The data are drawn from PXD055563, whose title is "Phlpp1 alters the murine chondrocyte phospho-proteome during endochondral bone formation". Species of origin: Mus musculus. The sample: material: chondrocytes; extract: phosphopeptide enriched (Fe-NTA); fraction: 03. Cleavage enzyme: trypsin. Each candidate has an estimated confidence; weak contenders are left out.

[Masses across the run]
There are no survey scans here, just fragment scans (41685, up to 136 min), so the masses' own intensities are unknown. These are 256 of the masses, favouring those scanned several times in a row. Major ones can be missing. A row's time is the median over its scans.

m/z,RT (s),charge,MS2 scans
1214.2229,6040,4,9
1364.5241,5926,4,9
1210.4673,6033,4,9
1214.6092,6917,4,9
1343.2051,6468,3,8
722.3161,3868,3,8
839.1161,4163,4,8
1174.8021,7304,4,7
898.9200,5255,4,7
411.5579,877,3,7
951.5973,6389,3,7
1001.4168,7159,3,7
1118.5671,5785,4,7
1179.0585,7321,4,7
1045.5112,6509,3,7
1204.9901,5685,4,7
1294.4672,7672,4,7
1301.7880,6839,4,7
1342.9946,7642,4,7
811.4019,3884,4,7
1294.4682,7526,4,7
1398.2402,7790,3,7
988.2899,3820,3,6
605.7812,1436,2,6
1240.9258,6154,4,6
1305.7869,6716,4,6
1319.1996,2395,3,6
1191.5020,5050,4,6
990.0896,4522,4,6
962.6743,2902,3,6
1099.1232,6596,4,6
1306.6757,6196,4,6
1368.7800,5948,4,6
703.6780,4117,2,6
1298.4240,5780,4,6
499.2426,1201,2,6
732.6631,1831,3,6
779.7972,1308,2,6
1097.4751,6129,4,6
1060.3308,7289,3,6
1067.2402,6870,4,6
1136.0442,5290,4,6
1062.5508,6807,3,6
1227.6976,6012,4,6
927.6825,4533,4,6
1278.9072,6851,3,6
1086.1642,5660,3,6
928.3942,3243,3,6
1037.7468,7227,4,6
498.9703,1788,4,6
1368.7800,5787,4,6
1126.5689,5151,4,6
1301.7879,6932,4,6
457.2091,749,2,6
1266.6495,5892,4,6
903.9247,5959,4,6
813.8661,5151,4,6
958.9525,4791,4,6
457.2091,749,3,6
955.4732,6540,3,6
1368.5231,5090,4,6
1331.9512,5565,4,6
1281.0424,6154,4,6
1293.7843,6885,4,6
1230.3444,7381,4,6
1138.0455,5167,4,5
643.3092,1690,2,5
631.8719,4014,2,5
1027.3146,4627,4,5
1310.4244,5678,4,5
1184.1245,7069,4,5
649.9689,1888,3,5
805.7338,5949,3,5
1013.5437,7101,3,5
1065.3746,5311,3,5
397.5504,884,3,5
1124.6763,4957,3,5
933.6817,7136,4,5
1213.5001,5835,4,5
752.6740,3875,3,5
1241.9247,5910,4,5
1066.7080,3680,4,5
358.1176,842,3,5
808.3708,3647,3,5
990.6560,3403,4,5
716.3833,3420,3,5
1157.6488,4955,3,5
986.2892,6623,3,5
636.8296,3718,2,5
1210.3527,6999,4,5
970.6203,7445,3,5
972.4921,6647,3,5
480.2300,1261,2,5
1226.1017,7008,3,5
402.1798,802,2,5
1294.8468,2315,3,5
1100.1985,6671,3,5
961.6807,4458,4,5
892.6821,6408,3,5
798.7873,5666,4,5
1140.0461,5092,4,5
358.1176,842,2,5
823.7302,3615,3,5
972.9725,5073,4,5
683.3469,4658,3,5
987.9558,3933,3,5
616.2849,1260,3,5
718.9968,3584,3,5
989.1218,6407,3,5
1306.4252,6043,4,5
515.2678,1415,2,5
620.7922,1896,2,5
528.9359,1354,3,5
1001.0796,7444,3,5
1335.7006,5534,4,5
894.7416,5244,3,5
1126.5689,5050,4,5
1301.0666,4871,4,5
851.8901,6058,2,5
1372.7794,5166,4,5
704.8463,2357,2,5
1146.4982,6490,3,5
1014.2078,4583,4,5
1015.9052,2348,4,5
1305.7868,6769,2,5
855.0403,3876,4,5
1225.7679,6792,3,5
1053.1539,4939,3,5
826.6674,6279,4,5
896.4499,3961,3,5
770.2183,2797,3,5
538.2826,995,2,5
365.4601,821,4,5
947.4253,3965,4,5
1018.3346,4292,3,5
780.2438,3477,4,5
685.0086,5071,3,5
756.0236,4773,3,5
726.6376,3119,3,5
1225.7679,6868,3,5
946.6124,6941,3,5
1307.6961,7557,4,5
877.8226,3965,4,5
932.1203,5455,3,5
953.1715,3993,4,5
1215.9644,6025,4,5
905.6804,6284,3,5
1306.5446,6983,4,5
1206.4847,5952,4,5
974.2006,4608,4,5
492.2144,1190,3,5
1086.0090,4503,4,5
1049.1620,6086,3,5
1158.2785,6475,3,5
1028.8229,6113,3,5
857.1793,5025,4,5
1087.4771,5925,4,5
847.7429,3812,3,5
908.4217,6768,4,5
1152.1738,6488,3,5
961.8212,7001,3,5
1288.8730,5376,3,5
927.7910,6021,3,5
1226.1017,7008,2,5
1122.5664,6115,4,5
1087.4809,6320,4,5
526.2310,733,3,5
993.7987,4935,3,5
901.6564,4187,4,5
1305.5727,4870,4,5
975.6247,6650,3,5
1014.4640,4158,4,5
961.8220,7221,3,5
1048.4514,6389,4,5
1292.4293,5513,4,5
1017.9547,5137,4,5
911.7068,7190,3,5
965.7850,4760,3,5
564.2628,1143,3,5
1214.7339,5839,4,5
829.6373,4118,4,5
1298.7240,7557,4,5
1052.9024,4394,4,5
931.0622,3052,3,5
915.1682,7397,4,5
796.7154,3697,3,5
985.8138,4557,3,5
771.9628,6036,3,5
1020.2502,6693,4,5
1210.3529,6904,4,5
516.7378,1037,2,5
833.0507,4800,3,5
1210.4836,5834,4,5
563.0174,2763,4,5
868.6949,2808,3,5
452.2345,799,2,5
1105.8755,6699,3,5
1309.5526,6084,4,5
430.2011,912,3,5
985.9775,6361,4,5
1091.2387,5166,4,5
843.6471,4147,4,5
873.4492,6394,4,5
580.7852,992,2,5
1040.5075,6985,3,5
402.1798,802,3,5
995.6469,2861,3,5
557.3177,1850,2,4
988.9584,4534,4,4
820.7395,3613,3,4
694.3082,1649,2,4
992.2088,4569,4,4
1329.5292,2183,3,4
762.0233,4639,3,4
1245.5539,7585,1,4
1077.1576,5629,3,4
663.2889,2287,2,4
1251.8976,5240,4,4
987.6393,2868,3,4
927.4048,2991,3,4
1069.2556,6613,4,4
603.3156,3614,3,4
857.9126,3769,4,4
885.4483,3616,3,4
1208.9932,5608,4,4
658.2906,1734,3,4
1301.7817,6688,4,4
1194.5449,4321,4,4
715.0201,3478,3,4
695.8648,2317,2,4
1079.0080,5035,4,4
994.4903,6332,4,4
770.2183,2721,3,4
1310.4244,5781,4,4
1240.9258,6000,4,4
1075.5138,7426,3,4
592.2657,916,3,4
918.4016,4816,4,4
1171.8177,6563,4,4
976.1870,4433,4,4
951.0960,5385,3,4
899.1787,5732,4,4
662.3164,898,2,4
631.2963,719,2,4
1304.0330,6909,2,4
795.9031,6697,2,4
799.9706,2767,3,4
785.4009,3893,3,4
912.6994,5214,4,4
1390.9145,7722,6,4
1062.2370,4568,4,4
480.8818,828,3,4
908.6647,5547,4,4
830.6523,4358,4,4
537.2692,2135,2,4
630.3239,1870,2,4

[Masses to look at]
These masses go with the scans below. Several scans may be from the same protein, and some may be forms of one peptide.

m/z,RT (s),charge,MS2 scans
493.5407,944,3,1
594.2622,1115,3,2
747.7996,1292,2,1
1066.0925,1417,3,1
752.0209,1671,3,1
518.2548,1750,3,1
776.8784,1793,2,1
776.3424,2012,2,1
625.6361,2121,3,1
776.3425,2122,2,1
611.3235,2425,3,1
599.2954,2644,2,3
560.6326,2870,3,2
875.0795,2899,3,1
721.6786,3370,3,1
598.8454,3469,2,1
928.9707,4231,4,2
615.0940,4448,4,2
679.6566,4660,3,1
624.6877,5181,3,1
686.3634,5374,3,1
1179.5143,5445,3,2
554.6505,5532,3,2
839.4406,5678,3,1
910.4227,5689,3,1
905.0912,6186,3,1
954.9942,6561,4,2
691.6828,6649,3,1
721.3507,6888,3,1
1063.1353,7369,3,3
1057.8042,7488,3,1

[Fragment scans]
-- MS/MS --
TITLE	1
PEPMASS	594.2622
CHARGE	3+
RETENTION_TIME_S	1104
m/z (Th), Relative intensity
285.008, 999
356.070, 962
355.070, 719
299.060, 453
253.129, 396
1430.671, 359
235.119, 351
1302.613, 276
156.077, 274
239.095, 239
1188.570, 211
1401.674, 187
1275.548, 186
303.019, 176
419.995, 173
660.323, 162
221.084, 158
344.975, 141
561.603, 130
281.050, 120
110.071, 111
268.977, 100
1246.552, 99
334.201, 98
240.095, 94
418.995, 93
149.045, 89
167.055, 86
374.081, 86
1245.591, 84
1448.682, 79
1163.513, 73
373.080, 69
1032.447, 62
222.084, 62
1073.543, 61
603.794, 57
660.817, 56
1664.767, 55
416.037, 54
Peak assignments:
  253.129 y2
  1430.671 b10-H3PO4
  235.119 y2-H2O
  1302.613 b9-H3PO4
  156.077 y1
  1188.570 b7-H3PO4
  561.603 p-H3PO4^3+
  110.071 imm H
  334.201 b3-H3PO4^2+
  1245.591 b8-H3PO4
  1073.543 b6-H3PO4
Likeliest peptide: [TMTpro]-RHS[Phospho]YENDGGQPH - very strong, 99%
Source protein: Nuclear cap-binding protein subunit 1 (Ncbp1, Q3UYV9)

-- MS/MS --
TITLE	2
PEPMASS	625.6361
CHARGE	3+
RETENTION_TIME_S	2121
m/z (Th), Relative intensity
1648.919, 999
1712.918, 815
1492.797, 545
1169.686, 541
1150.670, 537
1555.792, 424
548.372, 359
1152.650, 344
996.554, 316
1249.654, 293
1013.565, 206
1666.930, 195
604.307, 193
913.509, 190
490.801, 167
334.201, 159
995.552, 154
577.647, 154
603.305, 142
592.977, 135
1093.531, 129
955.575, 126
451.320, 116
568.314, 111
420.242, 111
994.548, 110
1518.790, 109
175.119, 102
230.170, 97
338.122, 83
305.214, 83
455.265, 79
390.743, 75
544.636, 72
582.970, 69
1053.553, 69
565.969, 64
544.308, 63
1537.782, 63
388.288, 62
Peak assignments:
  604.307 p-CH4SO^3+
  334.201 b3-H3PO4^2+
  592.977 p-H3PO4^3+
  175.119 y1
  305.214 intact tag
  455.265 b5-H3PO4^2+
  390.743 b4-H3PO4^2+
Likeliest peptide: [TMTpro]-RHS[Phospho]LEVM[Oxidation]NSM[Oxidation]VR - strong, 90%
Source protein: Tyrosine-protein phosphatase non-receptor type (Ptpn14, Q8CE88)

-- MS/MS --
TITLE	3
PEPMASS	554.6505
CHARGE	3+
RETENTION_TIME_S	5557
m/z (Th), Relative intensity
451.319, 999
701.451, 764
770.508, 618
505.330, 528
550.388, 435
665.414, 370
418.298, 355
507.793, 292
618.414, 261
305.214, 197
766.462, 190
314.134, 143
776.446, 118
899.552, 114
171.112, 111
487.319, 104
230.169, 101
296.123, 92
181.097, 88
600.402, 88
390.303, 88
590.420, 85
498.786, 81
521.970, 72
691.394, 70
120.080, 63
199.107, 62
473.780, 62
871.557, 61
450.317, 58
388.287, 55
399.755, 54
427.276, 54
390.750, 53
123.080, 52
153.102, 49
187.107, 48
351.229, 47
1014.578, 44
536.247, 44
Peak assignments:
  451.319 y1
  701.451 b4-H3PO4
  505.330 b2
  550.388 y2
  665.414 y3
  418.298 b1
  618.414 b3
  305.214 intact tag
  766.462 y4
  314.134 internal-PTD
  899.552 b6-H3PO4
  171.112 internal-PT-CO
  487.319 b2-H2O
  296.123 internal-PTD-H2O
  181.097 internal-PT-H2O
  600.402 b3-H2O
  390.303 a1
  590.420 a3
  199.107 internal-PT
  473.780 y6-H3PO4^2+
  1014.578 b7-H3PO4
Likeliest peptide: [TMTpro]-LSLT[Phospho]PTDVK[TMTpro] - very strong, 99%
Source protein: Ataxin-2-like protein (Atxn2l, Q7TQH0)

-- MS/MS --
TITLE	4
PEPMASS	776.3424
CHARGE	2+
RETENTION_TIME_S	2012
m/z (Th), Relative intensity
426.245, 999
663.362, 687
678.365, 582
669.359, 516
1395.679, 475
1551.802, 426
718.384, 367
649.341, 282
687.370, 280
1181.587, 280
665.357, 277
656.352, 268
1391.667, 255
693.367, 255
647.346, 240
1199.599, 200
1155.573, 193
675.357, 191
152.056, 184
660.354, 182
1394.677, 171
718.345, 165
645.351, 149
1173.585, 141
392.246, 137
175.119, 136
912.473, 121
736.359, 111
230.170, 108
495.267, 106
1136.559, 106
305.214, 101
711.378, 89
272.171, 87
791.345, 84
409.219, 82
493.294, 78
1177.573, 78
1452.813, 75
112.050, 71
Peak assignments:
  426.245 y4
  663.362 b4-H3PO4
  693.367 y7-H3PO4
  392.246 b1
  175.119 y1
  495.267 y5-H3PO4
  305.214 intact tag
  272.171 y2
  791.345 y7
  409.219 y4-NH3
  493.294 b2
Likeliest peptide: [TMTpro]-STST[Phospho]PTS[Phospho]PGPR - moderate, 75%; [TMTpro]-STS[Phospho]TPTS[Phospho]PGPR - very weak, 25%
Source protein: Ataxin-2-like protein (Atxn2l, Q7TQH0)

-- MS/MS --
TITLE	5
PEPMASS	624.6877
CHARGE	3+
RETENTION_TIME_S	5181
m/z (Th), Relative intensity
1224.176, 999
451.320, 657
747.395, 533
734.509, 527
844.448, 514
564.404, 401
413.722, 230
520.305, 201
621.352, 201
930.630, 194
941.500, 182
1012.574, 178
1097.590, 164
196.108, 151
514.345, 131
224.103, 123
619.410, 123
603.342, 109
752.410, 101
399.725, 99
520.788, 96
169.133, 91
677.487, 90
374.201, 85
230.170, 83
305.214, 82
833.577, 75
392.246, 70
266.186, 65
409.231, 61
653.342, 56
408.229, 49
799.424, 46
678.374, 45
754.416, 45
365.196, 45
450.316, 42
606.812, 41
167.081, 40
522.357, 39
Peak assignments:
  451.320 y1
  747.395 b5-H3PO4
  734.509 y4
  844.448 b6-H3PO4
  564.404 y2
  520.305 b2
  621.352 b3
  930.630 y6
  941.500 b7-H3PO4
  1097.590 b9-H3PO4
  514.345 y7^2+
  603.342 b3-H2O
  677.487 y3
  305.214 intact tag
  833.577 y5
  392.246 b1
  678.374 b4
Likeliest peptide: [TMTpro]-SQTGS[Phospho]PPVGLIK[TMTpro] - very strong, 99%
Source protein: Ataxin-2-like protein (Atxn2l, Q7TQH0)

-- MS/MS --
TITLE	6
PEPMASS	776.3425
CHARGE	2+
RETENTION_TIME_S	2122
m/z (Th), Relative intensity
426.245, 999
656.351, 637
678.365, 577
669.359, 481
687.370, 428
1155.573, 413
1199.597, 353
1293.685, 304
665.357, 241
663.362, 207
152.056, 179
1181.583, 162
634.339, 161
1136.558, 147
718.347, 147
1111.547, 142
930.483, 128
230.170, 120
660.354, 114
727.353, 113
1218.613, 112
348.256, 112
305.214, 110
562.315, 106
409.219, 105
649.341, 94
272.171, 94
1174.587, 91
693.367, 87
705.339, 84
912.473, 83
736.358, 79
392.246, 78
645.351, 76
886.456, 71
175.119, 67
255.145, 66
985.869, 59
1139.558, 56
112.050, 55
Peak assignments:
  426.245 y4
  663.362 b4-H3PO4
  727.353 p-H3PO4^2+
  305.214 intact tag
  562.315 b3-H2O
  409.219 y4-NH3
  272.171 y2
  693.367 y7-H3PO4
  392.246 b1
  175.119 y1
  255.145 y2-NH3
Likeliest peptide: [TMTpro]-STST[Phospho]PTS[Phospho]PGPR - very weak, 35%; [TMTpro]-STS[Phospho]TPTS[Phospho]PGPR - very weak, 30%; [TMTpro]-ST[Phospho]STPTS[Phospho]PGPR - very weak, 20%
Source protein: Ataxin-2-like protein (Atxn2l, Q7TQH0)

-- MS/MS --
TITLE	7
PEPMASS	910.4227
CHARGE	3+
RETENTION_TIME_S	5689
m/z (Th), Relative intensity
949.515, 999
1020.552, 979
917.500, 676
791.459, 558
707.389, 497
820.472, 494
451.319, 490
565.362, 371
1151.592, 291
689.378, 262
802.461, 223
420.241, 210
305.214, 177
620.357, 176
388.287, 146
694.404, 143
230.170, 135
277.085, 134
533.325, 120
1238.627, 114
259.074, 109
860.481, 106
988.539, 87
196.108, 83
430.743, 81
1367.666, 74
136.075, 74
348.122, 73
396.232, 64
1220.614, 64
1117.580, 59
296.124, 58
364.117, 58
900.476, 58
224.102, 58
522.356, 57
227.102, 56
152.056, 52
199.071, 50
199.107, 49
Peak assignments:
  949.515 b6
  1020.552 b7
  917.500 y6-H3PO4
  791.459 y4
  707.389 b4
  820.472 b5
  451.319 y1
  565.362 y2
  1151.592 b8
  689.378 b4-H2O
  802.461 b5-H2O
  420.241 b1
  305.214 intact tag
  620.357 b3
  694.404 y3
  277.085 internal-EM[Oxidation]
  533.325 b2
  1238.627 b9
  259.074 internal-EM[Oxidation]-H2O
  860.481 y5-H3PO4
  988.539 y7-H3PO4
  430.743 y5-H3PO4^2+
  1367.666 b10
  348.122 internal-MSE
  396.232 y4^2+
  1220.614 b9-H2O
  1117.580 y8-H3PO4
  364.117 internal-SEM[Oxidation]
  227.102 internal-PE
  199.107 internal-PE-CO
Likeliest peptide: [TMTpro]-DLSSLEAMSEM[Oxidation]EAGS[Phospho]PENK[TMTpro] - very strong, 99%
Source protein: Terminal uridylyltransferase 7 (Tut7, Q5BLK4)

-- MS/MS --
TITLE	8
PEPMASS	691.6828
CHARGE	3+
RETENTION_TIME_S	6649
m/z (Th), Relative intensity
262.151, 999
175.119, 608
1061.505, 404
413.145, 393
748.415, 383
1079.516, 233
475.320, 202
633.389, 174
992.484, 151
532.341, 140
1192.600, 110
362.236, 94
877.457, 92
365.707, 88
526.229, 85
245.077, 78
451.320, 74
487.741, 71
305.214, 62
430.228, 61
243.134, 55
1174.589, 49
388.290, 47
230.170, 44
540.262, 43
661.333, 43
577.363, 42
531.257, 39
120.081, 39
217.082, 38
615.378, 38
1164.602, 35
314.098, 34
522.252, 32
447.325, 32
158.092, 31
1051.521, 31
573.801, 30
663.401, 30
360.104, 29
Peak assignments:
  262.151 y2
  175.119 y1
  1061.505 b8-H2O
  413.145 y3
  748.415 b5
  1079.516 b8
  475.320 b2
  633.389 b4
  992.484 b7
  532.341 b3
  1192.600 b9
  362.236 b1
  877.457 b6
  526.229 y4
  245.077 internal-DE
  305.214 intact tag
  243.134 internal-IE
  1174.589 b9-H2O
  217.082 internal-TD
  615.378 b4-H2O
  1164.602 a9
  447.325 a2
  158.092 y1-NH3
  1051.521 a8
  360.104 internal-DED
Likeliest peptide: [TMTpro]-GLGTDEDSLIEIIC[Trioxidation]SR - strong, 90%
Source protein: Annexin A2 (Anxa2, P07356)

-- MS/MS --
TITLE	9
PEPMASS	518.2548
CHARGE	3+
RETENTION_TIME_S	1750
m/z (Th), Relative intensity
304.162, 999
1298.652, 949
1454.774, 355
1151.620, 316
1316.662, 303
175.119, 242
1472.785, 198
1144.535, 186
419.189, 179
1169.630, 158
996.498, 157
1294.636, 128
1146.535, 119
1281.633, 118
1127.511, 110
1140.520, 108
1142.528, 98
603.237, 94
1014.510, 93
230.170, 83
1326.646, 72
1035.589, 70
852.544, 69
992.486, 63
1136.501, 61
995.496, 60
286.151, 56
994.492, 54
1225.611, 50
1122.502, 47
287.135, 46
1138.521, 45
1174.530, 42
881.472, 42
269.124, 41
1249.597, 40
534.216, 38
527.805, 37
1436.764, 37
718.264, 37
Peak assignments:
  304.162 y2
  1151.620 b5-H3PO4
  175.119 y1
  419.189 y3
  603.237 y5-H3PO4
  852.544 b2
  286.151 y2-H2O
  287.135 y2-NH3
  1249.597 b5
  534.216 y4
  718.264 y6-H3PO4
Likeliest peptide: [TMTpro]-K[TMTpro]DS[Phospho]DDER - very strong, 99%
Source protein: GTPase-activating protein and VPS9 domain-containing protein 1 (Gapvd1, Q6PAR5)

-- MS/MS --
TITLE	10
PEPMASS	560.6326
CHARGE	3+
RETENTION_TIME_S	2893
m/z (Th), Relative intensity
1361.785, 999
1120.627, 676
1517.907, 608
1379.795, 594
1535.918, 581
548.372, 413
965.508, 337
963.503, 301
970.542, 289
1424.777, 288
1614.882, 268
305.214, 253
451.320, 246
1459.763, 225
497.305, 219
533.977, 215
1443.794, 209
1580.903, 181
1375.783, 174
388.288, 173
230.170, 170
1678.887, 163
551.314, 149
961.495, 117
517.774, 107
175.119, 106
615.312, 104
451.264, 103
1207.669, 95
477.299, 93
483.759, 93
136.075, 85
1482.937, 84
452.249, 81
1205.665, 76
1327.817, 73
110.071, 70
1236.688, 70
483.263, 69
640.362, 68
Peak assignments:
  548.372 y2
  305.214 intact tag
  451.320 y1
  551.314 b2-CH4SO
  517.774 b6-H3PO4^2+
  615.312 b2
  136.075 imm Y
  452.249 b1
  483.263 b5^2+
Likeliest peptide: [TMTpro]-M[Oxidation]YPPRS[Phospho]PK[TMTpro] - very strong, 99%
Source protein: Ataxin-2-like protein (Atxn2l, Q7TQH0)

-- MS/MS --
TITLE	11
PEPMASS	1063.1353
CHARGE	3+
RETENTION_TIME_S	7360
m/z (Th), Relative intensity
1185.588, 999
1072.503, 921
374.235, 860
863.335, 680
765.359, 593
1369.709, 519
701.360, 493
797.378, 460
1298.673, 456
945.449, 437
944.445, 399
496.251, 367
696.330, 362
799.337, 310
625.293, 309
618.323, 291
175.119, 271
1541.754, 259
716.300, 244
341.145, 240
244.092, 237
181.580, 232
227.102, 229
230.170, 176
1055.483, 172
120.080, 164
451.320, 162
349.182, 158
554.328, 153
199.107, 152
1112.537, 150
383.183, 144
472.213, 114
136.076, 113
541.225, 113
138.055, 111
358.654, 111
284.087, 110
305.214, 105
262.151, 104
Peak assignments:
  1185.588 y10
  1072.503 y9
  863.335 b4
  765.359 b4-H3PO4
  1369.709 y12
  797.378 y7
  1298.673 y11
  945.449 y8 M+1
  944.445 y8
  496.251 y4
  696.330 y6
  799.337 b4-CH4SO
  625.293 y5
  618.323 b3-H3PO4
  175.119 y1
  1541.754 y14
  716.300 b3
  341.145 internal-PEN
  244.092 internal-EN
  227.102 internal-PE
  1055.483 y9-NH3
  120.080 imm F
  349.182 y3
  199.107 internal-PE-CO
  472.213 b1
  541.225 internal-PENAE
  305.214 intact tag
  262.151 y2
Likeliest peptide: [TMTpro]-S[Phospho]PM[Oxidation]M[Oxidation]PENAENEGDALLQFTAEFSSR - very strong, 99%
Source protein: FAS-associated factor 1 (Faf1, P54731)

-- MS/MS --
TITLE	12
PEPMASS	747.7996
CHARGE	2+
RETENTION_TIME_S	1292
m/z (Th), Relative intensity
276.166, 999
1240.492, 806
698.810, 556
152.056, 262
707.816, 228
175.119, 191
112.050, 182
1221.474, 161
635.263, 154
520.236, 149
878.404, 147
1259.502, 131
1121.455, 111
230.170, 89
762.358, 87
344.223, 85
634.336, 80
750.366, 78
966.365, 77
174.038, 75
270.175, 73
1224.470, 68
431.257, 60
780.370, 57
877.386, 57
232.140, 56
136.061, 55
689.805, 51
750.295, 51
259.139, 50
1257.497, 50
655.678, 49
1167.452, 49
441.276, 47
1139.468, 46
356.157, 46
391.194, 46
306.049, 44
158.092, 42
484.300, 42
Peak assignments:
  276.166 y2
  698.810 p-H3PO4^2+
  175.119 y1
  635.263 y5
  520.236 y4
  1121.455 b8-H3PO4
  762.358 b5-H3PO4
  966.365 y8
  431.257 b2-H3PO4
  877.386 b6-H3PO4
  750.295 y6
  259.139 y2-NH3
  391.194 y3
  158.092 y1-NH3
Likeliest peptide: [TMTpro]-GS[Phospho]SEDDEDTR - very strong, 98%
Source protein: LEM domain-containing protein 2 (Lemd2, Q6DVA0)

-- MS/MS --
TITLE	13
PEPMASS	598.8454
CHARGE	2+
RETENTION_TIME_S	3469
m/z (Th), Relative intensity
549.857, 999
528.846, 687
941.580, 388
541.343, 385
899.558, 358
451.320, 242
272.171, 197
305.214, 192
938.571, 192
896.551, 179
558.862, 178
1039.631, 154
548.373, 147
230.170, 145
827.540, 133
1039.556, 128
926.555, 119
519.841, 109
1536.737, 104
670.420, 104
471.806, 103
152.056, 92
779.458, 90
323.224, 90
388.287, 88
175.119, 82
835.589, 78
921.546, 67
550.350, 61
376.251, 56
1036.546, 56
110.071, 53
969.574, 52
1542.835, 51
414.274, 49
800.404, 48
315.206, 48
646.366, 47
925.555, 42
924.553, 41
Peak assignments:
  549.857 p-H3PO4^2+
  272.171 y2
  305.214 intact tag
  827.540 b5-H3PO4
  175.119 y1
  376.251 b1
  414.274 b5-H3PO4^2+
Likeliest peptide: [TMTpro]-AIRIS[Phospho]PR - strong, 95%
Source protein: Uncharacterized protein KIAA0232 (Kiaa0232, Q80U59)

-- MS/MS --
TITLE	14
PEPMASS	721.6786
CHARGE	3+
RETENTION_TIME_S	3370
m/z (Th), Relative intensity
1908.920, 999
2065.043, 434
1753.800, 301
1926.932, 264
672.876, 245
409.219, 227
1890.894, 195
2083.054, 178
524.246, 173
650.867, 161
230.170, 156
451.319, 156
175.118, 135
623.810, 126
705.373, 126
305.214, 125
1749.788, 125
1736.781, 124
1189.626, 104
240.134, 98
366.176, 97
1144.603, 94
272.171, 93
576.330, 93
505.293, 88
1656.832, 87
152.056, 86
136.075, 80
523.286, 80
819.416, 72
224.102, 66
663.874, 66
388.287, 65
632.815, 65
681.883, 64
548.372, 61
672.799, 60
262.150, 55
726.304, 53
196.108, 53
Peak assignments:
  409.219 y3
  524.246 y4
  175.118 y1
  305.214 intact tag
  1736.781 b9-H2O
  1656.832 b9-H3PO4
  136.075 imm Y
  726.304 y6
Likeliest peptide: [TMTpro]-K[TMTpro]ES[Phospho]FQESDDAYR - moderate, 65%
Source protein: Terminal uridylyltransferase 7 (Tut7, Q5BLK4), if the peptide is right

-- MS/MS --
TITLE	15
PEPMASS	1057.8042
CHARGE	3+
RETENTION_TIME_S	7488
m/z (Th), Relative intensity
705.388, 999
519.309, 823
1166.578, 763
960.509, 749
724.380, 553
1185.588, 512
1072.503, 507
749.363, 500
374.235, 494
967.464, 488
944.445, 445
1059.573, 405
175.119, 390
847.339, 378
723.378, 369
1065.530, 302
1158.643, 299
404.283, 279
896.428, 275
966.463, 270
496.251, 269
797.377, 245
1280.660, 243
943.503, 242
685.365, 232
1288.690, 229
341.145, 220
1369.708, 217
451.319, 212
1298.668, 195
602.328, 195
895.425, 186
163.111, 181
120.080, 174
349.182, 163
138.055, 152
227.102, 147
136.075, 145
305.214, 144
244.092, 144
Relative to scan 11, this peptide measures about 15.99 Da lighter. The peaks in common include that scan's y3, y4, y7, y8, y9, y10, y11 and y12. Moved by the same mass: that scan's b4 to 847.339.
Peak assignments:
  1185.588 y10
  1072.503 y9
  749.363 b4-H3PO4
  944.445 y8
  175.119 y1
  847.339 b4
  496.251 y4
  797.377 y7
  1280.660 y11-H2O
  341.145 internal-PEN
  1369.708 y12
  1298.668 y11
  602.328 b3-H3PO4
  120.080 imm F
  349.182 y3
  305.214 intact tag
  244.092 internal-GDA
Likeliest peptide: [TMTpro]-S[Phospho]PMM[Oxidation]PENAENEGDALLQFTAEFSSR - strong, 85%
Source protein: FAS-associated factor 1 (Faf1, P54731)

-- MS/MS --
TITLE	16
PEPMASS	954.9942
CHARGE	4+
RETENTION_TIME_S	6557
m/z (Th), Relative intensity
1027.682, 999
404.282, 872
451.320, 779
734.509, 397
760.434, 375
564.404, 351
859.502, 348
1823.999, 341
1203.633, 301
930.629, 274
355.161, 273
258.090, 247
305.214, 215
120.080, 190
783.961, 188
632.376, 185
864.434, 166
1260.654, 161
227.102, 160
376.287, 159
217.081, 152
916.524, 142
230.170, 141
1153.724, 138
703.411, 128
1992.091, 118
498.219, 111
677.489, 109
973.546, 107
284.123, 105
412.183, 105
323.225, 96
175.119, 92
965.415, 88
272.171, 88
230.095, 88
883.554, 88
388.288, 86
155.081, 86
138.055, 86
Against scan 5, this peptide measures about 1944.91 Da heavier. Shared peaks include that scan's y1, y2, y3, y4 and y6.
Peak assignments:
  1027.682 y7
  404.282 b1
  451.320 y1
  734.509 y4
  760.434 b5
  564.404 y2
  859.502 b6
  1823.999 y15-H3PO4
  1203.633 b10
  930.629 y6
  355.161 internal-PEQ
  258.090 internal-PC[Carbamidomethyl]
  305.214 intact tag
  783.961 y13-H3PO4^2+
  632.376 b3
  1260.654 b11
  227.102 internal-PE
  376.287 a1
  916.524 b7
  1153.724 y9-H3PO4
  703.411 b4
  1992.091 y17-H3PO4
  677.489 y3
  973.546 b8
  284.123 internal-EGP
  412.183 internal-GPEQ
  230.095 internal-PC[Carbamidomethyl]-CO
  155.081 internal-GP
Likeliest peptide: [TMTpro]-VPMAGVGGTEGPEQLPAPC[Carbamidomethyl]PSQTGS[Phospho]PPVGLIK[TMTpro] - strong, 95%
Source protein: Ataxin-2-like protein (Atxn2l, Q7TQH0)

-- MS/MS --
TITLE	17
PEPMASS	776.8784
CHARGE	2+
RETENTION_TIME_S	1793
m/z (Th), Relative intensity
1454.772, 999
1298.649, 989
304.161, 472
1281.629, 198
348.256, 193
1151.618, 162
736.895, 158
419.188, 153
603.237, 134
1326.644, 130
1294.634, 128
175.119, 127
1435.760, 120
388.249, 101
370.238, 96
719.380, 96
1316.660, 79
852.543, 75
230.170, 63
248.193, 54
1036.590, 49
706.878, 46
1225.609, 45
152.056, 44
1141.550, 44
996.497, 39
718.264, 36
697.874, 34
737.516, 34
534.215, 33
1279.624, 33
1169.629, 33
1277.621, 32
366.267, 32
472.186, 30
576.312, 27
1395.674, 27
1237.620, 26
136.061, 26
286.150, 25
The same neutral mass as scan 9, at another charge. The peaks in common include scan 9's b2, y1, y2, y3 and y4.
Peak assignments:
  304.161 y2
  1151.618 b5-H3PO4
  419.188 y3
  603.237 y5-H3PO4
  175.119 y1
  852.543 b2
  1036.590 b4-H3PO4
  718.264 y6-H3PO4
  737.516 b1
  534.215 y4
  576.312 b5-H3PO4^2+
  286.150 y2-H2O
Likeliest peptide: [TMTpro]-K[TMTpro]DS[Phospho]DDER - very strong, 99%
Source protein: GTPase-activating protein and VPS9 domain-containing protein 1 (Gapvd1, Q6PAR5)

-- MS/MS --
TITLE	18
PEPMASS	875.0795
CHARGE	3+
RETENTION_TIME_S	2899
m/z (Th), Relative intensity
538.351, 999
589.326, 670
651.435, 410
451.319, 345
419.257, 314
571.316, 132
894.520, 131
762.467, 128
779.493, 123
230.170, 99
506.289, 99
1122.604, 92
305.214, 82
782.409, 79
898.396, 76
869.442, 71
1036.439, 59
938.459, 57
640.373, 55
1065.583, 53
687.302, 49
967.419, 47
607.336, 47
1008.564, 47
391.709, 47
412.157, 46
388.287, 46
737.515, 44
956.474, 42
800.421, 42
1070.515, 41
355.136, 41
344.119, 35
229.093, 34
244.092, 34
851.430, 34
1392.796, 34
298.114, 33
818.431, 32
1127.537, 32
Peak assignments:
  538.351 y2
  589.326 b3-H3PO4
  651.435 y3
  451.319 y1
  419.257 b1
  894.520 y5
  762.467 y4-NH3
  779.493 y4
  506.289 b2
  1122.604 y8
  305.214 intact tag
  898.396 b5
  1065.583 y7
  687.302 b3
  967.419 b6-H2O
  1008.564 y6
  800.421 b5-H3PO4
  344.119 internal-GGND
  229.093 internal-GGN
  244.092 internal-DQ
Likeliest peptide: [TMTpro]-NST[Phospho]PNSSGGGGGGSGGNDQLSK[TMTpro] - strong, 95%
Source protein: RNA-binding motif, single-stranded-interacting protein 2 (Rbms2, Q8VC70)

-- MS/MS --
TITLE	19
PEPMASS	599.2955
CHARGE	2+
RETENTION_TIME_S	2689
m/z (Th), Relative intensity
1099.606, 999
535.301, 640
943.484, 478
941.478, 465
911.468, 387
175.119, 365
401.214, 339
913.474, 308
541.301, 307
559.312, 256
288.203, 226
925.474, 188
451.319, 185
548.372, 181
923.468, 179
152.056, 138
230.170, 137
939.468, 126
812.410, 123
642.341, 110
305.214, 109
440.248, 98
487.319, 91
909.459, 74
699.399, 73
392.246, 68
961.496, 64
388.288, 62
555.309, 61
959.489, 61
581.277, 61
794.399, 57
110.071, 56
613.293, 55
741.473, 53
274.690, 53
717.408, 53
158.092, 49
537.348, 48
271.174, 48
Peak assignments:
  175.119 y1
  288.203 y2
  812.410 b5-H3PO4
  642.341 b3
  305.214 intact tag
  392.246 b1
  555.309 b2
  158.092 y1-NH3
  271.174 y2-NH3
Likeliest peptide: [TMTpro]-SYSS[Phospho]TLR - weak, 45%; [TMTpro]-SYSST[Phospho]LR - weak, 40%
Source protein: Myotubularin-related protein 10 (Mtmr10, Q7TPM9)

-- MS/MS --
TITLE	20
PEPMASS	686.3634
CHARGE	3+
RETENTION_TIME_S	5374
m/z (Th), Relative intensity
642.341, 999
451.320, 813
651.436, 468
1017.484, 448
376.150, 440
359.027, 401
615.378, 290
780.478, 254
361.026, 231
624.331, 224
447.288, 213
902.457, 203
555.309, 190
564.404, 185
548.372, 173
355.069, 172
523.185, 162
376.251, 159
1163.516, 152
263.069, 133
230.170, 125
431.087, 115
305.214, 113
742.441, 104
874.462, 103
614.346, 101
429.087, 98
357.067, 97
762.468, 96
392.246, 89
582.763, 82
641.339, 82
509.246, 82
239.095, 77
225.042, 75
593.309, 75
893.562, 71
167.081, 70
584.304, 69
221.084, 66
Peak assignments:
  642.341 b3
  451.320 y1
  651.436 y3
  1017.484 b6
  376.150 internal-PYD
  780.478 y4
  624.331 b3-H2O
  447.288 y5^2+
  902.457 b5
  555.309 b2
  564.404 y2
  523.185 internal-PYDM[Oxidation]
  263.069 internal-DM[Oxidation]
  305.214 intact tag
  874.462 a5
  614.346 a3
  762.468 y4-H2O
  392.246 b1
  893.562 y5
Likeliest peptide: [TMTpro]-SYSPYDM[Oxidation]LESIK[TMTpro] - very strong, 99%
Source protein: Annexin A2 (Anxa2, P07356)

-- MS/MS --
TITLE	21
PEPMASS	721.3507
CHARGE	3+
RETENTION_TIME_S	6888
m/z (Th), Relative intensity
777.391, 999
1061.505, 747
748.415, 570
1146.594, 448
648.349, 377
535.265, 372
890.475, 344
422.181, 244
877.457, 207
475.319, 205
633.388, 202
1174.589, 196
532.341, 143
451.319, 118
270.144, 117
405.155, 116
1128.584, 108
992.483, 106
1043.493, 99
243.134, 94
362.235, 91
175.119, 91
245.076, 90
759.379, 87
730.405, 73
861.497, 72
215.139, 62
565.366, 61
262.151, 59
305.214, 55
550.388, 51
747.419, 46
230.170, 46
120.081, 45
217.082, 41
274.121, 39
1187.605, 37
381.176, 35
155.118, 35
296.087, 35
Relative to scan 8, the neutral mass is about 89.00 Da heavier. The peaks in common include that scan's b2, b3, b4, b5, b6, b7, y1 and y2.
Peak assignments:
  777.391 y6
  1061.505 b8-H3PO4
  748.415 b5
  648.349 y5
  535.265 y4
  890.475 y7
  422.181 y3
  877.457 b6
  475.319 b2
  633.388 b4
  1174.589 b9-H3PO4
  532.341 b3
  405.155 y3-NH3
  992.483 b7
  243.134 internal-IE
  362.235 b1
  175.119 y1
  245.076 internal-DE
  759.379 y6-H2O
  730.405 b5-H2O
  215.139 internal-IE-CO
  262.151 y2
  305.214 intact tag
  217.082 internal-TD
  274.121 internal-IC[Carbamidomethyl]
  1187.605 y10-H3PO4
Likeliest peptide: [TMTpro]-GLGTDEDS[Phospho]LIEIIC[Carbamidomethyl]SR - very strong, 99%
Source protein: Annexin A2 (Anxa2, P07356)

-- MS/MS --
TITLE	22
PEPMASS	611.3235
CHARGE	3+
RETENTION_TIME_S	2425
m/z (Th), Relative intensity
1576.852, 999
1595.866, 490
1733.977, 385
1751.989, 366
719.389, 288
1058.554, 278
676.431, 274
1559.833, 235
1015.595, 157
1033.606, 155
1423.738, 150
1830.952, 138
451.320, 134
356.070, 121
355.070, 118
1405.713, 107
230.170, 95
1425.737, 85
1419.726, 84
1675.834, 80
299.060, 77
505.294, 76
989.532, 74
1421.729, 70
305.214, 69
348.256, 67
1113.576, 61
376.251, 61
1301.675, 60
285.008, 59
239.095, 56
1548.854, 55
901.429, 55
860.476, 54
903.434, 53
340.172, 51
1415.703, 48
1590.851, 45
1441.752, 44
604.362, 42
Peak assignments:
  719.389 b4
  1058.554 b7-H3PO4
  676.431 y3
  1015.595 y6-H3PO4
  451.320 y1
  505.294 b2
  989.532 b6
  305.214 intact tag
  348.256 a1
  1113.576 y6
  376.251 b1
  604.362 b3
Likeliest peptide: [TMTpro]-AEVDNRS[Phospho]PQK[TMTpro] - very strong, 99%
Source protein: ORC ubiquitin ligase 1 (Obi1, Q8K2Y0)

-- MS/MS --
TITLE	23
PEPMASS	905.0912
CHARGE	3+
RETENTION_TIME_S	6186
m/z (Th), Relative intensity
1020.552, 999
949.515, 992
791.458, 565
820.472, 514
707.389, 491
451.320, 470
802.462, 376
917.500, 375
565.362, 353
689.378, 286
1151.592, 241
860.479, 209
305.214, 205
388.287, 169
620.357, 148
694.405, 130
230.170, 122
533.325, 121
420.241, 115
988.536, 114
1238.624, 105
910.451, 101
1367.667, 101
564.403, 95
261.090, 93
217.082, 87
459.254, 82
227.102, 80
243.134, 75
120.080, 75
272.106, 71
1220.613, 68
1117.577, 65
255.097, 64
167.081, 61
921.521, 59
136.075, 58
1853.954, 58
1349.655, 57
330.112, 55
Against scan 7, the neutral mass is about 15.99 Da lighter. The peaks in common include that scan's b7, b8, b9, b10, y1, y2, y3 and y4.
Peak assignments:
  1020.552 b7
  949.515 b6
  791.458 y4
  820.472 b5
  707.389 b4
  451.320 y1
  802.462 b5-H2O
  917.500 y6-H3PO4
  565.362 y2
  689.378 b4-H2O
  1151.592 b8
  860.479 y5-H3PO4
  305.214 intact tag
  620.357 b3
  694.405 y3
  533.325 b2
  420.241 b1
  988.536 y7-H3PO4
  1238.624 b9
  1367.667 b10
  261.090 internal-EM
  217.082 internal-SE
  459.254 y6-H3PO4^2+
  227.102 internal-PE
  243.134 internal-LE
  1220.613 b9-H2O
  1117.577 y8-H3PO4
  921.521 a6
  1349.655 b10-H2O
Likeliest peptide: [TMTpro]-DLSSLEAMSEMEAGS[Phospho]PENK[TMTpro] - very strong, 99%
Source protein: Terminal uridylyltransferase 7 (Tut7, Q5BLK4)

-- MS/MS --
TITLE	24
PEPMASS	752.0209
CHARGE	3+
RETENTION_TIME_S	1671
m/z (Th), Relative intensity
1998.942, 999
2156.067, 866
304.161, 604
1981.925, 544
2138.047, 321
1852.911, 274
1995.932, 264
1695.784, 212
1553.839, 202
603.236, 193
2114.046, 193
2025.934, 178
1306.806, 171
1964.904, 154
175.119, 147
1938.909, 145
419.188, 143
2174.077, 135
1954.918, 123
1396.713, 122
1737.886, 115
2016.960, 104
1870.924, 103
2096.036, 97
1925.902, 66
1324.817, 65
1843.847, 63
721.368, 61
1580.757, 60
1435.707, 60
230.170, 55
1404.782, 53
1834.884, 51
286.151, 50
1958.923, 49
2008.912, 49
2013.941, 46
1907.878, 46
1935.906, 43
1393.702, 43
Relative to scan 9, the neutral mass is about 701.30 Da heavier. Recurring here: scan 9's y1, y2 and y3. Moved by the same mass: scan 9's b2 to 1553.839 (b8 here).
Peak assignments:
  304.161 y2
  1852.911 b11-H3PO4
  1553.839 b8
  603.236 y5-H3PO4
  175.119 y1
  419.188 y3
  1737.886 b10-H3PO4
  721.368 b4
  1435.707 y9-H3PO4
  286.151 y2-H2O
Likeliest peptide: [TMTpro]-GETEERK[TMTpro]DS[Phospho]DDER - strong, 90%
Source protein: GTPase-activating protein and VPS9 domain-containing protein 1 (Gapvd1, Q6PAR5)

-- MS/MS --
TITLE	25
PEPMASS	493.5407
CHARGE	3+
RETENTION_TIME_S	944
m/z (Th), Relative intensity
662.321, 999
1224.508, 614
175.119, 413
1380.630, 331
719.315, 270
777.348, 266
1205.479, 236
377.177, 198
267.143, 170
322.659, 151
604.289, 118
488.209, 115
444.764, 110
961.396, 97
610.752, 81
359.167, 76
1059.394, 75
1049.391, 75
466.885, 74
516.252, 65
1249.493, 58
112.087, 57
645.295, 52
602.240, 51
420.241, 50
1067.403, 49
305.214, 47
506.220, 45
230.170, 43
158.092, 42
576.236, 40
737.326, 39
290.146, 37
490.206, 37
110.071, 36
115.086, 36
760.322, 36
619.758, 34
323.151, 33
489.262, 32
Peak assignments:
  662.321 y5
  175.119 y1
  719.315 b4-H3PO4
  777.348 y6
  377.177 y3
  267.143 y4^2+
  322.659 y5-H2O^2+
  604.289 b3-H3PO4
  488.209 internal-DERS
  961.396 y8-H3PO4
  359.167 y3-H2O
  516.252 y4-NH3
  112.087 imm R-NH3
  645.295 y5-NH3
  420.241 b1
  305.214 intact tag
  158.092 y1-NH3
  290.146 y2
  760.322 y6-NH3
  323.151 y5-NH3^2+
  489.262 b2-H3PO4
Likeliest peptide: [TMTpro]-DS[Phospho]DDERSDR - very strong, 99%
Source protein: GTPase-activating protein and VPS9 domain-containing protein 1 (Gapvd1, Q6PAR5)

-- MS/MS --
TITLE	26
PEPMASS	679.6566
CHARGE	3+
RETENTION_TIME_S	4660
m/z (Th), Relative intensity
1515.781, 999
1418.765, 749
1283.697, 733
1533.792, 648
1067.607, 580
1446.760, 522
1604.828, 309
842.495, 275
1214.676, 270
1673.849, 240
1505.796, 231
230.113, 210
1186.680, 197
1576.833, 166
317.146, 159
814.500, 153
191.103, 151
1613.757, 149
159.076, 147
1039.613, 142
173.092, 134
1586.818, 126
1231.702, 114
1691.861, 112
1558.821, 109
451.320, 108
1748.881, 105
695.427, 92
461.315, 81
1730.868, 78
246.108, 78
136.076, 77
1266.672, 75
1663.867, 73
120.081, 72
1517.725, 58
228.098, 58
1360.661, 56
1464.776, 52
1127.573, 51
Peak assignments:
  1283.697 b8-H3PO4
  1533.792 b10-H3PO4
  1067.607 b6
  1446.760 b9-H3PO4
  1604.828 b11-H3PO4
  842.495 b4
  1214.676 b7
  230.113 y3-H2O
  1186.680 a7
  317.146 y4-H2O
  814.500 a4
  191.103 y2
  1613.757 b10-H2O
  159.076 internal-SA
  1039.613 a6
  173.092 y2-H2O
  1691.861 b12-H3PO4
  1748.881 b13-H3PO4
  695.427 b3
  461.315 b1
  246.108 internal-SAS
  136.076 imm Y
  120.081 imm F
  228.098 internal-SAS-H2O
Likeliest peptide: [TMTpro]-RPHFPQFS[Phospho]YSASGTA - weak, 55%; [TMTpro]-RPHFPQFSYS[Phospho]ASGTA - very weak, 15%; [TMTpro]-RPHFPQFSYSASGT[Phospho]A - very weak, 15%; [TMTpro]-RPHFPQFSYSAS[Phospho]GTA - very weak, 10%
Source protein: RAC-alpha serine/threonine-protein kinase (Akt1, P31750)

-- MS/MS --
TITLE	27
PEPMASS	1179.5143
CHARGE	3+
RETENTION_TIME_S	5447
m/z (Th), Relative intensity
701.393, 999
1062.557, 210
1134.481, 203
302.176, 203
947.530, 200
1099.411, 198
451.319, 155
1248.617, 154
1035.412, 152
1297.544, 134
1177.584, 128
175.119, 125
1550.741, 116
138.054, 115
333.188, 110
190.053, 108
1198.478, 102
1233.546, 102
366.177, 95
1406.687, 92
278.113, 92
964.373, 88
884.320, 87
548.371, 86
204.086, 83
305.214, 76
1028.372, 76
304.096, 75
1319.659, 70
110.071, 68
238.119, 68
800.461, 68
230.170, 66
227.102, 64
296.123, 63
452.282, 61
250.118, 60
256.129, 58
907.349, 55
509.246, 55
Peak assignments:
  701.393 y7
  1062.557 y10
  1134.481 b12-CH4SO
  947.530 y9
  1099.411 b11
  1248.617 y12
  1035.412 b11-CH4SO
  1297.544 b13
  1177.584 y11
  175.119 y1
  1550.741 y16
  333.188 y3
  190.053 b1
  1198.478 b12
  1233.546 b13-CH4SO
  1406.687 y14
  964.373 b10-CH4SO
  884.320 b8
  1028.372 b10
  304.096 b2
  1319.659 y13
  110.071 imm H
  238.119 internal-PSA-H2O
  800.461 y8
  227.102 internal-PE
  256.129 internal-PSA
  907.349 b9-CH4SO
Likeliest peptide: [Acetyl]-M[Oxidation]NADAEGHSGAVVPAQS[Phospho]PEGSSAADDFVPSALGTR - strong, 95%
Source protein: EEF1A lysine methyltransferase 2 (Eef1akmt2, Q9D853)

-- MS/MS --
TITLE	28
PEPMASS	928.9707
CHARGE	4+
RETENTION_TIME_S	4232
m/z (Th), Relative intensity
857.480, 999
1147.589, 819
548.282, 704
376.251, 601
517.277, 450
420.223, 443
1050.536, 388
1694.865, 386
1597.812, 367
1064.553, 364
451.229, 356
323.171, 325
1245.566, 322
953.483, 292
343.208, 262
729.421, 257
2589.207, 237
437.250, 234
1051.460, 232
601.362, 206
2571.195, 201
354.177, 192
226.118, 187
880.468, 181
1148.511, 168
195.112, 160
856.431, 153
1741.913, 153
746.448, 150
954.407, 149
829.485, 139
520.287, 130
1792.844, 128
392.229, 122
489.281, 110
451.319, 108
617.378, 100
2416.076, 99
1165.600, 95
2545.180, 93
Peak assignments:
  857.480 b5
  1147.589 y11-H3PO4
  548.282 internal-PPPQQ
  376.251 b1
  517.277 internal-PPPPQ
  420.223 internal-QPPP
  1050.536 y10-H3PO4
  1694.865 y16-H3PO4
  1597.812 y15-H3PO4
  451.229 internal-QQPP
  323.171 internal-QPP
  1245.566 y11
  953.483 y9-H3PO4
  343.208 y3
  729.421 b4
  1051.460 y9
  601.362 b3
  354.177 internal-PQQ
  226.118 internal-PQ
  1148.511 y10
  195.112 internal-PP
  856.431 y8-H3PO4
  954.407 y8
  829.485 a5
  1792.844 y16
Likeliest peptide: [TMTpro]-APQQQPPPQQPPPPQPPPQQPPPPPSYS[Phospho]PAR - moderate, 70%; [TMTpro]-APQQQPPPQQPPPPQPPPQQPPPPPS[Phospho]YSPAR - very weak, 15%
Source protein: Heterogeneous nuclear ribonucleoprotein U-like protein 1 (Hnrnpul1, Q8VDM6)

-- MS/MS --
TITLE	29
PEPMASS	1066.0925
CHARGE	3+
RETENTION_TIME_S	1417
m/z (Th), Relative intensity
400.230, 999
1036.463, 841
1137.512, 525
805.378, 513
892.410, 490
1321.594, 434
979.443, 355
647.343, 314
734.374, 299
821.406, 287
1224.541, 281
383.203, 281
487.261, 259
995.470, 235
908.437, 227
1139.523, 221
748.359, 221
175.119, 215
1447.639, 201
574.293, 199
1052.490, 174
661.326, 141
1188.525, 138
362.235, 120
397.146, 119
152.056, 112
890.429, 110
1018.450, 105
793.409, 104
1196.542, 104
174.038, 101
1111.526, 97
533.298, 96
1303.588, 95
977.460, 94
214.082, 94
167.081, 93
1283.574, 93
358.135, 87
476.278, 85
Peak assignments:
  400.230 y4
  1036.463 y12
  1137.512 y13
  805.378 y9
  892.410 y10
  1321.594 y15
  979.443 y11
  647.343 b5
  734.374 b6
  821.406 b7
  1224.541 y14
  383.203 y4-NH3
  487.261 y5
  995.470 b9
  908.437 b8
  1139.523 b11
  748.359 y8
  175.119 y1
  1447.639 y17-H3PO4
  574.293 y6
  1052.490 b10
  661.326 y7
  362.235 b1
  890.429 b8-H2O
  1018.450 y12-H2O
  793.409 a7
  1196.542 b12
  1111.526 a11
  533.298 b4
  1303.588 y15-H2O
  977.460 b9-H2O
  1283.574 b13
  476.278 b3
Likeliest peptide: [TMTpro]-GGGGNSSSSGSGSGS[Phospho]GSGS[Phospho]PSTGSSGSSSSPGAR - weak, 50%; [TMTpro]-GGGGNSSSSGSGSGSGS[Phospho]GS[Phospho]PSTGSSGSSSSPGAR - weak, 45%
Source protein: Aspartyl/asparaginyl beta-hydroxylase (Asph, Q8BSY0)

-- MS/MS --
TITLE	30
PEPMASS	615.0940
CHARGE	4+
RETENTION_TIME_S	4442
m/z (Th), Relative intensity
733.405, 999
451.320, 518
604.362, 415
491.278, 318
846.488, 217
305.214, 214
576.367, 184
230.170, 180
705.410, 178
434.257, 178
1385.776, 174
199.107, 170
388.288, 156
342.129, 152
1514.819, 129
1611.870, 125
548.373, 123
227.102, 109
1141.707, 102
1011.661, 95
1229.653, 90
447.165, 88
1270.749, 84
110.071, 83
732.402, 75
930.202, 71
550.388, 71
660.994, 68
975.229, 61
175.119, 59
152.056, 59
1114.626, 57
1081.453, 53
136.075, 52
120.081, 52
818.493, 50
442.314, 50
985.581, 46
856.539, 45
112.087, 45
Peak assignments:
  733.405 b4
  451.320 y1
  604.362 b3
  491.278 b2
  846.488 b5
  305.214 intact tag
  576.367 a3
  705.410 a4
  434.257 b1
  1385.776 y6
  199.107 internal-PE-CO
  342.129 internal-PED
  1514.819 y7
  1611.870 y8
  227.102 internal-PE
  1141.707 y4
  1270.749 y5
  818.493 a5
  442.314 y2^2+
Likeliest peptide: [TMTpro]-EGLELPEDEEEK[TMTpro]K[TMTpro] - very strong, 99%
Source protein: Heat shock protein HSP 90-beta (Hsp90ab1, P11499) (or a close relative)

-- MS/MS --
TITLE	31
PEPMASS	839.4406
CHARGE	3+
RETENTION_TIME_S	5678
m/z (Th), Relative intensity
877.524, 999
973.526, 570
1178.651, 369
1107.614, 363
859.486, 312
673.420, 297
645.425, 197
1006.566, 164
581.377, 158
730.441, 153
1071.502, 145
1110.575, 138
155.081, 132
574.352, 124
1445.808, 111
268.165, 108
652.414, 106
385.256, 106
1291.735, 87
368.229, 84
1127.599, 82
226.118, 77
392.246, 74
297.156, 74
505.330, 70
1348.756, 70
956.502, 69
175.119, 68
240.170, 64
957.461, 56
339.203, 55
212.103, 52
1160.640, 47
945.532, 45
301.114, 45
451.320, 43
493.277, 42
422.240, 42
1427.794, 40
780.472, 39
Peak assignments:
  877.524 y8
  973.526 b7-H3PO4
  1178.651 y11
  1107.614 y10
  859.486 b6-H3PO4
  673.420 b4-H3PO4
  1006.566 y9
  581.377 y5
  730.441 b5-H3PO4
  1071.502 b7
  155.081 internal-PG
  574.352 b3-H3PO4
  1445.808 y14
  268.165 internal-PGL
  652.414 y6
  385.256 y3
  1291.735 y12
  368.229 y3-NH3
  1127.599 b9-H3PO4
  226.118 internal-PQ
  392.246 b1
  297.156 internal-PQA
  505.330 b2
  1348.756 y13
  175.119 y1
  957.461 b6
  339.203 internal-PGLA
  212.103 internal-NP
  1160.640 y11-H2O
  301.114 internal-GEN
  493.277 internal-PQAPV
  1427.794 y14-H2O
  780.472 y7
Likeliest peptide: [TMTpro]-SIS[Phospho]VGENPGLATEPQAPVPIR - very strong, 99%
Source protein: Mitogen-activated protein kinase-binding protein 1 (Mapkbp1, Q6NS57)

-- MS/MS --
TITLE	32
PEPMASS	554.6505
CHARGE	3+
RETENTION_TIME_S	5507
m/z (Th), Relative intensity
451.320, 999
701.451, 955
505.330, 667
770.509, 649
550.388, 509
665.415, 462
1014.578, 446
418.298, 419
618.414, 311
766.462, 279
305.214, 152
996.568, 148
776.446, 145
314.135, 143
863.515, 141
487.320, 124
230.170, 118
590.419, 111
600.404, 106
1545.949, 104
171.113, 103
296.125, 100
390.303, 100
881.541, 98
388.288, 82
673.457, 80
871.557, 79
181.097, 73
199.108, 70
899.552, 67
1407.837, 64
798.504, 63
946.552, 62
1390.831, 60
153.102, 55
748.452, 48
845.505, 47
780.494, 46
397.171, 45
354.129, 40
Same precursor as scan 3. The peaks in common include that scan's b1, b2, b3, y1, y2, y3 and y4.
Peak assignments:
  451.320 y1
  701.451 b4-H3PO4
  505.330 b2
  550.388 y2
  665.415 y3
  1014.578 b7-H3PO4
  418.298 b1
  618.414 b3
  766.462 y4
  305.214 intact tag
  314.135 internal-PTD
  863.515 y5
  487.320 b2-H2O
  590.419 a3
  600.404 b3-H2O
  171.113 internal-PT-CO
  296.125 internal-PTD-H2O
  390.303 a1
  181.097 internal-PT-H2O
  199.108 internal-PT
  899.552 b6-H3PO4
  798.504 b5-H3PO4
  946.552 y6-H3PO4
  748.452 y4-H2O
  845.505 y5-H2O
Likeliest peptide: [TMTpro]-LSLT[Phospho]PTDVK[TMTpro] - very strong, 99%
Source protein: Ataxin-2-like protein (Atxn2l, Q7TQH0)

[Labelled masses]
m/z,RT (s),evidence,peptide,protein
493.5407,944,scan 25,[TMTpro]-DS[Phospho]DDERSDR,Gapvd1
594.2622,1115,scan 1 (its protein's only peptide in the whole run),[TMTpro]-RHS[Phospho]YENDGGQPH,Ncbp1 (rests on one peptide)
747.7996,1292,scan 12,[TMTpro]-GS[Phospho]SEDDEDTR,Lemd2
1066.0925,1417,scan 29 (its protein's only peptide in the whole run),[TMTpro]-GGGGNSSSSGSGSGS[Phospho]GSGS[Phospho]PSTGSSGSSSSPGAR (site uncertain),Asph (rests on one peptide)
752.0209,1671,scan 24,[TMTpro]-GETEERK[TMTpro]DS[Phospho]DDER,Gapvd1
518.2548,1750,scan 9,[TMTpro]-K[TMTpro]DS[Phospho]DDER,Gapvd1
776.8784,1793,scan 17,[TMTpro]-K[TMTpro]DS[Phospho]DDER,Gapvd1
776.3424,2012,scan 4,[TMTpro]-STST[Phospho]PTS[Phospho]PGPR (site uncertain),Atxn2l
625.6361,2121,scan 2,[TMTpro]-RHS[Phospho]LEVM[Oxidation]NSM[Oxidation]VR,Ptpn14
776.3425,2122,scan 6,[TMTpro]-STST[Phospho]PTS[Phospho]PGPR (site uncertain),Atxn2l
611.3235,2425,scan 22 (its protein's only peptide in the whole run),[TMTpro]-AEVDNRS[Phospho]PQK[TMTpro],Obi1 (rests on one peptide)
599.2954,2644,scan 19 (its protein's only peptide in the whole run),[TMTpro]-SYSS[Phospho]TLR (site uncertain),Mtmr10 (rests on one peptide)
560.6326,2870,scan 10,[TMTpro]-M[Oxidation]YPPRS[Phospho]PK[TMTpro],Atxn2l
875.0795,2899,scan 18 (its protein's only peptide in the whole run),[TMTpro]-NST[Phospho]PNSSGGGGGGSGGNDQLSK[TMTpro],Rbms2 (rests on one peptide)
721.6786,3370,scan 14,[TMTpro]-K[TMTpro]ES[Phospho]FQESDDAYR (uncertain),"Tut7, if the peptide is right"
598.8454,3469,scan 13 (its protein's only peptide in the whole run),[TMTpro]-AIRIS[Phospho]PR,Kiaa0232 (rests on one peptide)
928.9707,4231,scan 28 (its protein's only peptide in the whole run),[TMTpro]-APQQQPPPQQPPPPQPPPQQPPPPPSYS[Phospho]PAR (site uncertain),Hnrnpul1 (rests on one peptide)
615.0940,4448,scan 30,[TMTpro]-EGLELPEDEEEK[TMTpro]K[TMTpro],Hsp90ab1 (or a close relative)
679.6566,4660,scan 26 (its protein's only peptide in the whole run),[TMTpro]-RPHFPQFS[Phospho]YSASGTA (site uncertain),Akt1 (rests on one peptide)
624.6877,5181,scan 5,[TMTpro]-SQTGS[Phospho]PPVGLIK[TMTpro],Atxn2l
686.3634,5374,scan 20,[TMTpro]-SYSPYDM[Oxidation]LESIK[TMTpro],Anxa2
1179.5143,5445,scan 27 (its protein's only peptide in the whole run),[Acetyl]-M[Oxidation]NADAEGHSGAVVPAQS[Phospho]PEGSSAADDFVPSALGTR,Eef1akmt2 (rests on one peptide)
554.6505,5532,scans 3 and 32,[TMTpro]-LSLT[Phospho]PTDVK[TMTpro],Atxn2l
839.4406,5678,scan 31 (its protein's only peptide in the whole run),[TMTpro]-SIS[Phospho]VGENPGLATEPQAPVPIR,Mapkbp1 (rests on one peptide)
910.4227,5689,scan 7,[TMTpro]-DLSSLEAMSEM[Oxidation]EAGS[Phospho]PENK[TMTpro],Tut7
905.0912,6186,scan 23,[TMTpro]-DLSSLEAMSEMEAGS[Phospho]PENK[TMTpro],Tut7
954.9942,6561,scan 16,[TMTpro]-VPMAGVGGTEGPEQLPAPC[Carbamidomethyl]PSQTGS[Phospho]PPVGLIK[TMTpro],Atxn2l
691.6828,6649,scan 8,[TMTpro]-GLGTDEDSLIEIIC[Trioxidation]SR,Anxa2
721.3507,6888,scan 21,[TMTpro]-GLGTDEDS[Phospho]LIEIIC[Carbamidomethyl]SR,Anxa2
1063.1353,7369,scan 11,[TMTpro]-S[Phospho]PM[Oxidation]M[Oxidation]PENAENEGDALLQFTAEFSSR,Faf1
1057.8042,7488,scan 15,[TMTpro]-S[Phospho]PMM[Oxidation]PENAENEGDALLQFTAEFSSR,Faf1

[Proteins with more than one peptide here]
- Scans 3, 4, 5, 6, 10, 16 and 32: 5 peptides of Ataxin-2-like protein (Atxn2l, Q7TQH0). These scans cover residues 448-455, 502-510, 613-644 and 681-691 of its 1049 residues.
- Scans 8, 20 and 21: 2 peptides of Annexin A2 (Anxa2, P07356). These scans cover residues 120-135 and 234-245 of its 339 residues.
- Scans 9, 17, 24 and 25: 3 peptides of GTPase-activating protein and VPS9 domain-containing protein 1 (Gapvd1, Q6PAR5). These scans cover residues 956-971 of its 1458 residues.